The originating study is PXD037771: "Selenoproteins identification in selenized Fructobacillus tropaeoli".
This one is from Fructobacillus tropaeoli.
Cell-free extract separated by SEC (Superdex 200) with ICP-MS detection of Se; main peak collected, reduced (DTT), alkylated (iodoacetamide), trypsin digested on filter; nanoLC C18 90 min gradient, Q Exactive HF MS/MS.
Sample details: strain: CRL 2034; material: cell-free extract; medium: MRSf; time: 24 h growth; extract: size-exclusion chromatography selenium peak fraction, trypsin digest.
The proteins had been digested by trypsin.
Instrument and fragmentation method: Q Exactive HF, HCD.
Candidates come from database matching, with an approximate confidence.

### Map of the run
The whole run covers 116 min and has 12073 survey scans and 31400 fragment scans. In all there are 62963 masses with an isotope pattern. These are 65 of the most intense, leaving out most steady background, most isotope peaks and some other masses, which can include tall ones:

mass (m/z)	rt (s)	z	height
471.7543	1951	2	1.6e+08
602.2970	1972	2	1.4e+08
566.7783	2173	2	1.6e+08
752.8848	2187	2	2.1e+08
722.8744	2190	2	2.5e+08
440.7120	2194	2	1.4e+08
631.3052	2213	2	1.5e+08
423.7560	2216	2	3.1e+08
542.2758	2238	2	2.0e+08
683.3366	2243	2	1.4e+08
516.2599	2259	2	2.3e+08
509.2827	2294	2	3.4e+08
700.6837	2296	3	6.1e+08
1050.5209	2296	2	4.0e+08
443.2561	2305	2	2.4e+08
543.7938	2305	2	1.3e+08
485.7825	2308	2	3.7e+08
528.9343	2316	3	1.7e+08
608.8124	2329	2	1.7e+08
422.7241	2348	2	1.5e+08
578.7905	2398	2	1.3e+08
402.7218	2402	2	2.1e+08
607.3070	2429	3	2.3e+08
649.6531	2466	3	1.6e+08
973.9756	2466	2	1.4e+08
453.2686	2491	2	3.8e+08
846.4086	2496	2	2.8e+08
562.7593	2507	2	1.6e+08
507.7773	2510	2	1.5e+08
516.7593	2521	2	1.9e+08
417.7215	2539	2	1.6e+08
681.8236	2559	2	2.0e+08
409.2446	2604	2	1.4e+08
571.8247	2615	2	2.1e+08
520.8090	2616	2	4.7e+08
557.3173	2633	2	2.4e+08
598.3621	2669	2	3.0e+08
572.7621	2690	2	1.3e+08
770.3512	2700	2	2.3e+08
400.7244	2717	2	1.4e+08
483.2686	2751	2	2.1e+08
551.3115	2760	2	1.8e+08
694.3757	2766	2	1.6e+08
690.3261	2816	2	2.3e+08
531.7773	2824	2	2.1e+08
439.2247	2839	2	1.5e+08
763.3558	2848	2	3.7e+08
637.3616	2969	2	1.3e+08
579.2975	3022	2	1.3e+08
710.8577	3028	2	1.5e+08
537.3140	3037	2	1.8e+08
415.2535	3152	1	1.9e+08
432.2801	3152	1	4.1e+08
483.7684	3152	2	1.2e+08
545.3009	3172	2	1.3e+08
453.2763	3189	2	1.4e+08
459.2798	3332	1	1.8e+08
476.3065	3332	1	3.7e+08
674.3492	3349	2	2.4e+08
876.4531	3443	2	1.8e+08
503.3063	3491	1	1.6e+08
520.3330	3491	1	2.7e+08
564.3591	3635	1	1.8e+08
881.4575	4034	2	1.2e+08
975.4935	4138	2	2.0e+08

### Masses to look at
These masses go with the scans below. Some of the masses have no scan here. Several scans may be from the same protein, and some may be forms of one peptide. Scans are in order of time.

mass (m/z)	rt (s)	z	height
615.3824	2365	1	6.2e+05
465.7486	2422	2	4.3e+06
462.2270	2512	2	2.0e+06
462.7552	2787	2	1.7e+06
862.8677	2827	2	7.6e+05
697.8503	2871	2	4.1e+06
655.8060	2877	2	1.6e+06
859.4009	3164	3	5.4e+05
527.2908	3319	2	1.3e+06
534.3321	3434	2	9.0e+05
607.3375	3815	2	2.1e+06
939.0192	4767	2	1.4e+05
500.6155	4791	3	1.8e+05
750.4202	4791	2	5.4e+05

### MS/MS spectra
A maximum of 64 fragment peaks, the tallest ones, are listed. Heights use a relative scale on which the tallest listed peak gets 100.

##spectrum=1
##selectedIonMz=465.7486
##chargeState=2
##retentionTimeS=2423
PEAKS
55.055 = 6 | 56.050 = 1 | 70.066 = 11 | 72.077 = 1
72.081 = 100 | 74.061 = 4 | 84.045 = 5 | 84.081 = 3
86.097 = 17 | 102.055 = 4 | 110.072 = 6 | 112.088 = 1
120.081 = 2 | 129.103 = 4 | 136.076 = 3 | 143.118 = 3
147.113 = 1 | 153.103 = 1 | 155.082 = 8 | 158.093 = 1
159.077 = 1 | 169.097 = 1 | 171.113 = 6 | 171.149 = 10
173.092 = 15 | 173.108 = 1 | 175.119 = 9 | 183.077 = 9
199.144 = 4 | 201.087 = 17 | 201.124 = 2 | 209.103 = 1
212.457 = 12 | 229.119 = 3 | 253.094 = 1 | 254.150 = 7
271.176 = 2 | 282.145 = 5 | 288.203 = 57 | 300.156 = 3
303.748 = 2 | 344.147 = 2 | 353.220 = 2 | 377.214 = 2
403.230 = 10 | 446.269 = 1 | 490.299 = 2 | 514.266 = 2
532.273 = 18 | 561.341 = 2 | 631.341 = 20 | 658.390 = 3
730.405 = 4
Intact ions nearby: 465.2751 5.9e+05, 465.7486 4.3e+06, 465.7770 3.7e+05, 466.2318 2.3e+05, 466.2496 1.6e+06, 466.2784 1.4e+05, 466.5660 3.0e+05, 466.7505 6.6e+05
Candidates:
* EAVVEDIR (firm, 99%)
Protein: Type I restriction enzyme endonuclease subunit (R53137_KAKDMLNK_01138, A0ABM9MXR0)
Marked peaks:
* 175.119 = y1
* 288.203 = y2
* 403.230 = y3
* 532.273 = y4
* 631.341 = y5
* 730.405 = y6
* 201.087 = b2
* 300.156 = b3
* 158.093 = y1-NH3
* 271.176 = y2-NH3
* 514.266 = y4-H2O
* 183.077 = b2-H2O
* 282.145 = b3-H2O
* 102.055 = a1
* 173.092 = a2
* 143.118 = internal AV-CO
* 171.113 = internal AV
* 171.149 = internal VV-CO
* 199.144 = internal VV
* 201.124 = internal VE-CO
* 229.119 = internal VE
* 344.147 = internal VED
* 72.081 = immonium V
* 84.045 = immonium E-H2O
* 86.097 = immonium L/I
* 112.088 = immonium R-NH3

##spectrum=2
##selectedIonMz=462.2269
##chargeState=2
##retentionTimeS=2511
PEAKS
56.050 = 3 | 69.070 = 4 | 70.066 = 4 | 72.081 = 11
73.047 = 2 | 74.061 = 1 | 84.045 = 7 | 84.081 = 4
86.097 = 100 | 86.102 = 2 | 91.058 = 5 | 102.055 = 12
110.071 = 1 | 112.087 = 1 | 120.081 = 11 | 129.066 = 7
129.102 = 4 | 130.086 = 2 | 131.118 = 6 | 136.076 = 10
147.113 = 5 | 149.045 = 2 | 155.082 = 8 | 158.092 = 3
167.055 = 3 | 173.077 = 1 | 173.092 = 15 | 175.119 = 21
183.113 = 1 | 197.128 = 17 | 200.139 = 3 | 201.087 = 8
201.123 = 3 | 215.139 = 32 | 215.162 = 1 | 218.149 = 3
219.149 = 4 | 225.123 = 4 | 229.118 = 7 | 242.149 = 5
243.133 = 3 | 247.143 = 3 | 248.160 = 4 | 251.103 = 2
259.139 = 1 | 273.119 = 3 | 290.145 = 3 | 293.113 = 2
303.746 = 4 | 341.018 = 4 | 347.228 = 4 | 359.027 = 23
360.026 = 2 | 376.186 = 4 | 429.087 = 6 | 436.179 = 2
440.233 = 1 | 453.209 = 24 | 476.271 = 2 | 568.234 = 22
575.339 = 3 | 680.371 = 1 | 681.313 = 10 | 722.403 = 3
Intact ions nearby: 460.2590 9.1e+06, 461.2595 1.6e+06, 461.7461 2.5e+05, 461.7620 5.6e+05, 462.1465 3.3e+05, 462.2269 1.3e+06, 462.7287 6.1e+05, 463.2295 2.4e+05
Candidates:
* EIIDYDR (firm, 99%)
Protein: Type I restriction enzyme endonuclease subunit (R53137_KAKDMLNK_01138, A0ABM9MXR0)
Marked peaks:
* 175.119 = y1
* 290.145 = y2
* 453.209 = y3
* 568.234 = y4
* 681.313 = y5
* 243.133 = b2
* 158.092 = y1-NH3
* 273.119 = y2-NH3
* 436.179 = y3-NH3
* 225.123 = b2-H2O
* 102.055 = a1
* 215.139 = a2
* 201.123 = internal ID-CO
* 229.118 = internal ID
* 84.045 = immonium E-H2O
* 86.097 = immonium L/I
* 112.087 = immonium R-NH3
* 136.076 = immonium Y

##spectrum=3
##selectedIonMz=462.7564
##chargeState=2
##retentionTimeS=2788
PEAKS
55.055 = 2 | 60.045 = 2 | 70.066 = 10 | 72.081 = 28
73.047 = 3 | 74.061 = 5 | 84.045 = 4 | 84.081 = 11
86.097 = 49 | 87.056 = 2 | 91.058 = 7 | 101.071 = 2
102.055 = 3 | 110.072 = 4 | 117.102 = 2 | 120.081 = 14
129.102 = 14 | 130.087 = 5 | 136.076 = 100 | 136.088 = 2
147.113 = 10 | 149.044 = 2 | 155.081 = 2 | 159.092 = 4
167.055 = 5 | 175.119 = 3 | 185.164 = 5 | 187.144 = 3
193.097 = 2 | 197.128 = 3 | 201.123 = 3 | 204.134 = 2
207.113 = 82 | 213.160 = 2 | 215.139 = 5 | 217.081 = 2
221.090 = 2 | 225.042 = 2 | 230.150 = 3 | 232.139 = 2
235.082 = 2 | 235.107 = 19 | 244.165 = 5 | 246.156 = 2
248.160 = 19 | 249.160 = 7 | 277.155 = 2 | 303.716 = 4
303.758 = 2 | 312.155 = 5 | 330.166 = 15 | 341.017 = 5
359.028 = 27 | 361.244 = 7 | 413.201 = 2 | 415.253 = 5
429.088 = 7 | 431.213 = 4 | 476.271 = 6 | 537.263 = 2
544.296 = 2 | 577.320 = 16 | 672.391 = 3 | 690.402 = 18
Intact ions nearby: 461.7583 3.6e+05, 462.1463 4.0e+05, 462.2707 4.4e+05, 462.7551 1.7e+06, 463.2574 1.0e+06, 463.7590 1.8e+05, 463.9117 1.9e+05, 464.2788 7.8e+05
Candidates:
* AYLTDITK (firm, 99%)
Protein: Type I restriction enzyme endonuclease subunit (R53137_KAKDMLNK_01138, A0ABM9MXR0)
Marked peaks:
* 147.113 = y1
* 248.160 = y2
* 361.244 = y3
* 476.271 = y4
* 577.320 = y5
* 690.402 = y6
* 235.107 = b2
* 129.102 = y1-H2O
* 130.087 = y1-NH3
* 230.150 = y2-H2O
* 672.391 = y6-H2O
* 207.113 = a2
* 187.144 = internal LT-CO
* 197.128 = internal LT-H2O
* 215.139 = internal LT
* 217.081 = internal TD
* 249.160 = internal YL-CO
* 277.155 = internal YL
* 312.155 = internal LTD-H2O
* 330.166 = internal LTD
* 431.213 = internal TDIT
* 74.061 = immonium T
* 84.081 = immonium K-NH3
* 86.097 = immonium L/I
* 136.076 = immonium Y

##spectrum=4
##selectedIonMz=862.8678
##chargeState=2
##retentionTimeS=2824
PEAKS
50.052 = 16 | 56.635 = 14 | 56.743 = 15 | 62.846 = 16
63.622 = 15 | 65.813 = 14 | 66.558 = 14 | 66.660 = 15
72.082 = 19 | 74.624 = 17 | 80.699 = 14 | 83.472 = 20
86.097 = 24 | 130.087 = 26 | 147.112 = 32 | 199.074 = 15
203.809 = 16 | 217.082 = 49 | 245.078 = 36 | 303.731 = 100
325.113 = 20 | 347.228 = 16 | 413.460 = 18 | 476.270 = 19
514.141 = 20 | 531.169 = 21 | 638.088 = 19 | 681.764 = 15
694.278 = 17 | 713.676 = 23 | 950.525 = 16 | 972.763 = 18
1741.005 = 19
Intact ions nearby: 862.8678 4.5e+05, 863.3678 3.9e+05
Candidates:
* DEDNGMGSSDLQESLK (good, 90%)
Protein: Type I restriction enzyme endonuclease subunit (R53137_KAKDMLNK_01138, A0ABM9MXR0)
Marked peaks:
* 147.112 = y1
* 347.228 = y3
* 476.270 = y4
* 245.078 = b2
* 531.169 = b5
* 130.087 = y1-NH3
* 514.141 = b5-NH3
* 217.082 = a2
* 86.097 = immonium L/I

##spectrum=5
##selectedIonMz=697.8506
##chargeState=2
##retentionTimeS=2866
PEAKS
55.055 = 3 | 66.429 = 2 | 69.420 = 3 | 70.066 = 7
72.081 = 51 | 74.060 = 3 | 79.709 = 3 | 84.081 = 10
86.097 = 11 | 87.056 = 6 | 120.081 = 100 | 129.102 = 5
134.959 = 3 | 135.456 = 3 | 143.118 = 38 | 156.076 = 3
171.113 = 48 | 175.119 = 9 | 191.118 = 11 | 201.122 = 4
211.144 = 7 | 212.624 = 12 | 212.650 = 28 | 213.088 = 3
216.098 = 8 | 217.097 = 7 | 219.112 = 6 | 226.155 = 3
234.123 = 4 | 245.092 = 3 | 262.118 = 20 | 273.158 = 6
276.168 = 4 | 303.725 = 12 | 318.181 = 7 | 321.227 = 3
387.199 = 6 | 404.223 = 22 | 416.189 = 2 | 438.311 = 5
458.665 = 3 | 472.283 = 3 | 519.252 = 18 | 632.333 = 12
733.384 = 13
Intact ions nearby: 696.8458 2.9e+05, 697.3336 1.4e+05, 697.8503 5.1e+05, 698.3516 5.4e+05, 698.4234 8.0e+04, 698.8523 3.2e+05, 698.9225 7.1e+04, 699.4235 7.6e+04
Candidates:
* VAFNTETLDQTR (firm, 99%)
Protein: Type I restriction enzyme endonuclease subunit (R53137_KAKDMLNK_01138, A0ABM9MXR0)
Marked peaks:
* 175.119 = y1
* 276.168 = y2
* 404.223 = y3
* 519.252 = y4
* 632.333 = y5
* 733.384 = y6
* 171.113 = b2
* 318.181 = b3
* 387.199 = y3-NH3
* 143.118 = a2
* 191.118 = internal AF-CO
* 216.098 = internal NT
* 219.112 = internal AF
* 234.123 = internal FN-CO
* 262.118 = internal FN
* 72.081 = immonium V
* 74.060 = immonium T
* 86.097 = immonium L/I
* 87.056 = immonium N
* 120.081 = immonium F

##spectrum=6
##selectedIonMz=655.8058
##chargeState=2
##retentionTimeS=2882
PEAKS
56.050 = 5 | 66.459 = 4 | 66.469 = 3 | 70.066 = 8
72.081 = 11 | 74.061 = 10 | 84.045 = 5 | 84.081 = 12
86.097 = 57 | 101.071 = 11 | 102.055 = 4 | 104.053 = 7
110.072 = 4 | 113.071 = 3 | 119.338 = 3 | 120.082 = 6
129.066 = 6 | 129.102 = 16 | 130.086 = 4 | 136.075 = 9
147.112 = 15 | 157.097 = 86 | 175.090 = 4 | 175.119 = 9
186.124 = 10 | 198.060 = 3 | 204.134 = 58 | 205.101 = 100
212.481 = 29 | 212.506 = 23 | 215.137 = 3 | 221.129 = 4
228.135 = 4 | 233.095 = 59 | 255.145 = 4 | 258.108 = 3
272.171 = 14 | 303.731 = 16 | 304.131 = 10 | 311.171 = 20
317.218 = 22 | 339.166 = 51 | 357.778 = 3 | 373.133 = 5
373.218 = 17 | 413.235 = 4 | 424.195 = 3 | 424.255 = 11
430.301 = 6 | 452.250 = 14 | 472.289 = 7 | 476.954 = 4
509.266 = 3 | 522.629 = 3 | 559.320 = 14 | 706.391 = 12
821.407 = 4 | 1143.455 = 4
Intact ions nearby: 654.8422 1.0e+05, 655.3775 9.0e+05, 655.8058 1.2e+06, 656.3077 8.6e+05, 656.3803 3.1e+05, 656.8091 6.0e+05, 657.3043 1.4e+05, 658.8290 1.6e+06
Candidates:
* TMAGEDFSVTPR (firm, 99%)
Protein: Type I restriction enzyme endonuclease subunit (R53137_KAKDMLNK_01138, A0ABM9MXR0)
Marked peaks:
* 175.119 = y1
* 272.171 = y2
* 373.218 = y3
* 472.289 = y4
* 559.320 = y5
* 706.391 = y6
* 821.407 = y7
* 233.095 = b2
* 304.131 = b3
* 255.145 = y2-NH3
* 74.061 = a1
* 205.101 = a2
* 258.108 = internal AGE
* 373.133 = internal AGED
* 70.066 = immonium P
* 72.081 = immonium V
* 84.045 = immonium E-H2O
* 102.055 = immonium E
* 104.053 = immonium M
* 120.082 = immonium F

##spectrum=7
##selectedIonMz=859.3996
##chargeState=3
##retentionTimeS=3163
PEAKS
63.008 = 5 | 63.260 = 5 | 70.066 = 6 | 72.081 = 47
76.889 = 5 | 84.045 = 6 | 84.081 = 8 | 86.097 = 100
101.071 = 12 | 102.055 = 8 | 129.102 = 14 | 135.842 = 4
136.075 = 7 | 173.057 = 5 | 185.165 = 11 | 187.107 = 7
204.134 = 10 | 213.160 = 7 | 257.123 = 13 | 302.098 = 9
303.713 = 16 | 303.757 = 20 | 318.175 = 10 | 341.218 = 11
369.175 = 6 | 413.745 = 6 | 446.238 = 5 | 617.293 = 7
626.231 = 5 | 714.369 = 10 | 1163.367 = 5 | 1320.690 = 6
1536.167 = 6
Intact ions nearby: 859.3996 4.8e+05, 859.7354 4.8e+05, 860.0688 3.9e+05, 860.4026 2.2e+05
Candidates:
* LVQQGYNIGDEIDDVDANGNQNGK (good, 90%)
Protein: Type I restriction enzyme endonuclease subunit (R53137_KAKDMLNK_01138, A0ABM9MXR0)
Marked peaks:
* 204.134 = y2
* 318.175 = y3
* 446.238 = y4
* 617.293 = y6
* 213.160 = b2
* 341.218 = b3
* 129.102 = y1-H2O
* 187.107 = y2-NH3
* 185.165 = a2
* 173.057 = internal GD
* 257.123 = internal QQ
* 302.098 = internal GDE
* 72.081 = immonium V
* 84.045 = immonium E-H2O
* 84.081 = immonium K-NH3
* 86.097 = immonium L/I
* 101.071 = immonium Q
* 102.055 = immonium E
* 136.075 = immonium Y

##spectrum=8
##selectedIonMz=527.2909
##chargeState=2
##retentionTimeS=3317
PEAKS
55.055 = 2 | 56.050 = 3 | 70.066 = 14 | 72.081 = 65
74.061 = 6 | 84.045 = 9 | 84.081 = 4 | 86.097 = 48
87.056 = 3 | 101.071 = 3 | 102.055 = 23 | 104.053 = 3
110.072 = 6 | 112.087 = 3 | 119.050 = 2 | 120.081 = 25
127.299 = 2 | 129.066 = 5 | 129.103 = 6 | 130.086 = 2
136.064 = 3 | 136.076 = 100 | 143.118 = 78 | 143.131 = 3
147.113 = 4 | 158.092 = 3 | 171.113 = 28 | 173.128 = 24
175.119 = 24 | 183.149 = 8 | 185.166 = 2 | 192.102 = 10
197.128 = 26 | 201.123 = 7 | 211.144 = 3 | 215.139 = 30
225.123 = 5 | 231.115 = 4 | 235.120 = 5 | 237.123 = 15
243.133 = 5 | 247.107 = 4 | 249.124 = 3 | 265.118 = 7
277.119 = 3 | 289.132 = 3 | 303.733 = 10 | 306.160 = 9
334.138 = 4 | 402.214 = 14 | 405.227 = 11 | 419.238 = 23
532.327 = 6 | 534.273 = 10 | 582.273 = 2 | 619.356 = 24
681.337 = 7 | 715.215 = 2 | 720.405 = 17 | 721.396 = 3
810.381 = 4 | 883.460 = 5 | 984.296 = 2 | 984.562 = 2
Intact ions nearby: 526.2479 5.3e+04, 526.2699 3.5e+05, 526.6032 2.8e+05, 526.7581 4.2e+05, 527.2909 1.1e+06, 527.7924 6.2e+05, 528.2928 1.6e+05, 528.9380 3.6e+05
Candidates:
* AVYTSLPFR (firm, 99%)
Protein: Type I restriction enzyme endonuclease subunit (R53137_KAKDMLNK_01138, A0ABM9MXR0)
Marked peaks:
* 175.119 = y1
* 419.238 = y3
* 532.327 = y4
* 619.356 = y5
* 720.405 = y6
* 883.460 = y7
* 171.113 = b2
* 158.092 = y1-NH3
* 402.214 = y3-NH3
* 143.118 = a2
* 173.128 = internal SL-CO
* 183.149 = internal LP-CO
* 201.123 = internal SL
* 211.144 = internal LP
* 237.123 = internal YT-CO
* 247.107 = internal YT-H2O
* 265.118 = internal YT
* 70.066 = immonium P
* 72.081 = immonium V
* 74.061 = immonium T
* 86.097 = immonium L/I
* 112.087 = immonium R-NH3
* 120.081 = immonium F
* 136.076 = immonium Y
Likely interfering peptide: EIEFEVMR (2+), giving b2 243.133, y2 306.160, y3 405.227, y4 534.273, y5 681.337, y6 810.381

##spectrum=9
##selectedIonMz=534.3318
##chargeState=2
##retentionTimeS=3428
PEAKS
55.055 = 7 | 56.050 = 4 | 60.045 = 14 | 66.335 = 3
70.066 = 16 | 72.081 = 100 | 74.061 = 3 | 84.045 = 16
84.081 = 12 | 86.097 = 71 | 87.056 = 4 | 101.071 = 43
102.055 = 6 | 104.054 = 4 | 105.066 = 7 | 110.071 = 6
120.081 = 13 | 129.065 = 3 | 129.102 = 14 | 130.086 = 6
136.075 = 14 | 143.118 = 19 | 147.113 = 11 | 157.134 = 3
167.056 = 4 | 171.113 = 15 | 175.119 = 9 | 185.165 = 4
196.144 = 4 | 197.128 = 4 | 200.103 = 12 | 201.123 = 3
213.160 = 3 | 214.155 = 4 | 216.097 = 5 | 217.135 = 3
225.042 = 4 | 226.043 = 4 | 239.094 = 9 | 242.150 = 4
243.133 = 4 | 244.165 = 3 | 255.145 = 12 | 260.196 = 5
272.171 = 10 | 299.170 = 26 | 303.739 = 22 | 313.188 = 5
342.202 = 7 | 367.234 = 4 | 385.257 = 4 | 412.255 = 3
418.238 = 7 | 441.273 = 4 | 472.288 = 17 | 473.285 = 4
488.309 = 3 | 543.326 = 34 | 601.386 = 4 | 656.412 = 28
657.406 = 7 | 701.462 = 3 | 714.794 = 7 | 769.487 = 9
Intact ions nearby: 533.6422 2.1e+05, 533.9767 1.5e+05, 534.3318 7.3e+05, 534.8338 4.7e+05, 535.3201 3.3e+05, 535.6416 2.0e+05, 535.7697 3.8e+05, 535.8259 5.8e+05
Candidates:
* VAQLLASLPR (firm, 99%)
Protein: Type I restriction enzyme endonuclease subunit (R53137_KAKDMLNK_01138, A0ABM9MXR0)
Marked peaks:
* 175.119 = y1
* 272.171 = y2
* 385.257 = y3
* 472.288 = y4
* 543.326 = y5
* 656.412 = y6
* 769.487 = y7
* 171.113 = b2
* 299.170 = b3
* 412.255 = b4
* 255.145 = y2-NH3
* 143.118 = a2
* 200.103 = internal AQ
* 201.123 = internal SL
* 214.155 = internal QL-CO
* 242.150 = internal QL
* 313.188 = internal AQL
* 60.045 = immonium S
* 70.066 = immonium P
* 72.081 = immonium V
* 84.045 = immonium Q-NH3
* 86.097 = immonium L/I
* 101.071 = immonium Q

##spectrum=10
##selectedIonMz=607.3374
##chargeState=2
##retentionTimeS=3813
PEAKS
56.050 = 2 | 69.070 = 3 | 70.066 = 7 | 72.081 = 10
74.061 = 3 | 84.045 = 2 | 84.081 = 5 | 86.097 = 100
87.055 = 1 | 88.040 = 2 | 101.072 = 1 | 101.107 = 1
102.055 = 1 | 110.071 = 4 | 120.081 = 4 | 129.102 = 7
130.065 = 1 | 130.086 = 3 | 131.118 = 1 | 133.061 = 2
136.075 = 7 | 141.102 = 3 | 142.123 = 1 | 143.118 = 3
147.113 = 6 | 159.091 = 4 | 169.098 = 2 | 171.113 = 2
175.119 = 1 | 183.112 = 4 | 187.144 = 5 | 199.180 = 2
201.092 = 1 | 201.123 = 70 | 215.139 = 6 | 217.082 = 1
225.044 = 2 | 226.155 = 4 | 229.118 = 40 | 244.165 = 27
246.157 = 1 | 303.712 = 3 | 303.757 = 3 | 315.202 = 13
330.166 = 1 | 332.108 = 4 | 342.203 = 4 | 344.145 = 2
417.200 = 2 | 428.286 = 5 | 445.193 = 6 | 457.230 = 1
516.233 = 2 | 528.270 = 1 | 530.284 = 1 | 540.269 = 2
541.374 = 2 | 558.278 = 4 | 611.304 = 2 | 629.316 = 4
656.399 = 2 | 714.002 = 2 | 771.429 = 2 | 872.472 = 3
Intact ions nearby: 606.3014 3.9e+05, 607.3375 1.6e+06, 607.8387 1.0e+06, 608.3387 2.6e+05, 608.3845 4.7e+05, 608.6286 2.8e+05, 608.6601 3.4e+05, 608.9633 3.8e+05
Candidates:
* DLITDDILAPK (firm, 99%)
Protein: Type I restriction enzyme endonuclease subunit (R53137_KAKDMLNK_01138, A0ABM9MXR0)
Marked peaks:
* 147.113 = y1
* 244.165 = y2
* 315.202 = y3
* 428.286 = y4
* 541.374 = y5
* 656.399 = y6
* 771.429 = y7
* 872.472 = y8
* 229.118 = b2
* 342.203 = b3
* 558.278 = b5
* 129.102 = y1-H2O
* 130.086 = y1-NH3
* 226.155 = y2-H2O
* 540.269 = b5-H2O
* 88.040 = a1
* 201.123 = a2
* 530.284 = a5
* 141.102 = internal AP-CO
* 169.098 = internal AP
* 187.144 = internal IT-CO
* 215.139 = internal IT
* 217.082 = internal TD
* 330.166 = internal ITD
* 332.108 = internal TDD
* 344.145 = internal DDI
* 445.193 = internal ITDD
* 457.230 = internal DDIL
* 70.066 = immonium P
* 74.061 = immonium T
* 84.081 = immonium K-NH3
* 86.097 = immonium L/I
* 101.107 = immonium K

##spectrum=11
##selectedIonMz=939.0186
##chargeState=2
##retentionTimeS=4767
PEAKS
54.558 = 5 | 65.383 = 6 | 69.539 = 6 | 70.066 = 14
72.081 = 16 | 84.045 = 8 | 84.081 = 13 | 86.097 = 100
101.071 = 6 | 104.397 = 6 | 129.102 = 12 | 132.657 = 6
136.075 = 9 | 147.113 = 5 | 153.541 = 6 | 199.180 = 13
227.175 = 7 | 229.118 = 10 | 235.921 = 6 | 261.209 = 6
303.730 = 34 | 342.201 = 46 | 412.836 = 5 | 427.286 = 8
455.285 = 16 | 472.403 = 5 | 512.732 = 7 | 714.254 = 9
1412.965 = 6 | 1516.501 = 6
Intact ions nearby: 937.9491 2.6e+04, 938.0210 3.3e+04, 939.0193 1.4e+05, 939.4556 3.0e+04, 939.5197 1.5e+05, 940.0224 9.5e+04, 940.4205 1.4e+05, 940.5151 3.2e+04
Candidates:
* LDLIIVSDQLLTGFDSK (good, 90%)
Protein: Type I restriction enzyme endonuclease subunit (R53137_KAKDMLNK_01138, A0ABM9MXR0)
Marked peaks:
* 147.113 = y1
* 229.118 = b2
* 342.201 = b3
* 455.285 = b4
* 129.102 = y1-H2O
* 199.180 = internal LI-CO
* 227.175 = internal LI
* 72.081 = immonium V
* 84.045 = immonium Q-NH3
* 84.081 = immonium K-NH3
* 86.097 = immonium L/I
* 101.071 = immonium Q

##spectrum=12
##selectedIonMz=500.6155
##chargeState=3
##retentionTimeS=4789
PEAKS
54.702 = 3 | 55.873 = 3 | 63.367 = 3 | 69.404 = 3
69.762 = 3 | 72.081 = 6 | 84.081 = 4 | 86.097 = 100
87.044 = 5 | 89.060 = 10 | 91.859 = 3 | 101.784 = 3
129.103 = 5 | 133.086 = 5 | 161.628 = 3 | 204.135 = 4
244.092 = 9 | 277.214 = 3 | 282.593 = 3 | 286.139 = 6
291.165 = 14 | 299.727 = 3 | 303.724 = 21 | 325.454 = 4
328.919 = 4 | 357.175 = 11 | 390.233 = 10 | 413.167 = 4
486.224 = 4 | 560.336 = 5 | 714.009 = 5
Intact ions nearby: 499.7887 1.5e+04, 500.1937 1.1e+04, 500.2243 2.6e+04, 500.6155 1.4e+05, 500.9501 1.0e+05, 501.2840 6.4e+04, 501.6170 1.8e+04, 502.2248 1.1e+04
Candidates:
* NEIIEILDGIVSGK (good, 90%)
Protein: Type I restriction enzyme endonuclease subunit (R53137_KAKDMLNK_01138, A0ABM9MXR0)
Marked peaks:
* 204.135 = y2
* 291.165 = y3
* 390.233 = y4
* 560.336 = y6
* 244.092 = b2
* 357.175 = b3
* 129.103 = y1-H2O
* 286.139 = internal LDG
* 72.081 = immonium V
* 84.081 = immonium K-NH3
* 86.097 = immonium L/I

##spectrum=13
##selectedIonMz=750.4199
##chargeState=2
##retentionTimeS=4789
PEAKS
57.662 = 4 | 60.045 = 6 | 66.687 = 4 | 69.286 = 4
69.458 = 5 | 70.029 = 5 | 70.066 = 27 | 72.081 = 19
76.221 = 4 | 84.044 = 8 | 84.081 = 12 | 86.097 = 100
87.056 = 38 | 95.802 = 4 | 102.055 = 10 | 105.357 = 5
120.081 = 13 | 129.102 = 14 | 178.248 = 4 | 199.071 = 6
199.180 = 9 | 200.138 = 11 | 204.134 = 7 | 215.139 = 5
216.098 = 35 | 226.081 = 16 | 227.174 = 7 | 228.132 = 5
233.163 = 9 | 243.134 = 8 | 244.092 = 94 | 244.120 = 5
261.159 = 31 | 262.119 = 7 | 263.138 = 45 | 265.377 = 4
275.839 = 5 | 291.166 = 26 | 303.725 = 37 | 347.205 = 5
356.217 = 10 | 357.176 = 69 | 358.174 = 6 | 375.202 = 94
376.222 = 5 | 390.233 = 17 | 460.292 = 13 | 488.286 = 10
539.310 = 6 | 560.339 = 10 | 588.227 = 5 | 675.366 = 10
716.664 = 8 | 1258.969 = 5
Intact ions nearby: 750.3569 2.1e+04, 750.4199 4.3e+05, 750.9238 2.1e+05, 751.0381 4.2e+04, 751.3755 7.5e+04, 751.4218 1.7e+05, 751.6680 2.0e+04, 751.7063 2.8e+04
The same neutral mass as scan 12, in a different charge state and at about the same time. Shared peaks include that scan's b2, b3, y2, y3, y4 and y6.
Candidates:
* NEIIEILDGIVSGK (firm, 99%)
Protein: Type I restriction enzyme endonuclease subunit (R53137_KAKDMLNK_01138, A0ABM9MXR0)
Marked peaks:
* 204.134 = y2
* 291.166 = y3
* 390.233 = y4
* 560.339 = y6
* 675.366 = y7
* 244.092 = b2
* 357.176 = b3
* 129.102 = y1-H2O
* 226.081 = b2-H2O
* 87.056 = a1
* 216.098 = a2
* 199.180 = internal II-CO
* 215.139 = internal EI-CO
* 227.174 = internal II
* 243.134 = internal EI
* 356.217 = internal EII
* 60.045 = immonium S
* 72.081 = immonium V
* 84.044 = immonium E-H2O
* 84.081 = immonium K-NH3
* 86.097 = immonium L/I
* 102.055 = immonium E

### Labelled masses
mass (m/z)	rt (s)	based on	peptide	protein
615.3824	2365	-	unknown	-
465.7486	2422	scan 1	EAVVEDIR	Type I restriction enzyme endonuclease subunit (A0ABM9MXR0)
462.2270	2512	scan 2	EIIDYDR	Type I restriction enzyme endonuclease subunit (A0ABM9MXR0)
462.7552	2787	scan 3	AYLTDITK	Type I restriction enzyme endonuclease subunit (A0ABM9MXR0)
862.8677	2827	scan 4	DEDNGMGSSDLQESLK	Type I restriction enzyme endonuclease subunit (A0ABM9MXR0)
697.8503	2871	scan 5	VAFNTETLDQTR	Type I restriction enzyme endonuclease subunit (A0ABM9MXR0)
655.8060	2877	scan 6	TMAGEDFSVTPR	Type I restriction enzyme endonuclease subunit (A0ABM9MXR0)
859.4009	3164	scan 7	LVQQGYNIGDEIDDVDANGNQNGK	Type I restriction enzyme endonuclease subunit (A0ABM9MXR0)
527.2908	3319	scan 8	AVYTSLPFR	Type I restriction enzyme endonuclease subunit (A0ABM9MXR0)
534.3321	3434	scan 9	VAQLLASLPR	Type I restriction enzyme endonuclease subunit (A0ABM9MXR0)
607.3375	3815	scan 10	DLITDDILAPK	Type I restriction enzyme endonuclease subunit (A0ABM9MXR0)
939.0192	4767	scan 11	LDLIIVSDQLLTGFDSK	Type I restriction enzyme endonuclease subunit (A0ABM9MXR0)
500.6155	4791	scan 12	NEIIEILDGIVSGK	Type I restriction enzyme endonuclease subunit (A0ABM9MXR0)
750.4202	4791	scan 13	NEIIEILDGIVSGK	Type I restriction enzyme endonuclease subunit (A0ABM9MXR0)

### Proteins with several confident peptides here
- Scans 1, 2, 3, 4, 5, 6, 7, 8, 9, 10, 11, 12 and 13: 12 peptides of Type I restriction enzyme endonuclease subunit (R53137_KAKDMLNK_01138, A0ABM9MXR0). These scans cover residues 304-313, 492-508, 564-579, 603-610, 634-650, 731-741, 758-769, 791-814, 861-867, 900-913 and 916-927 of its 1004 residues.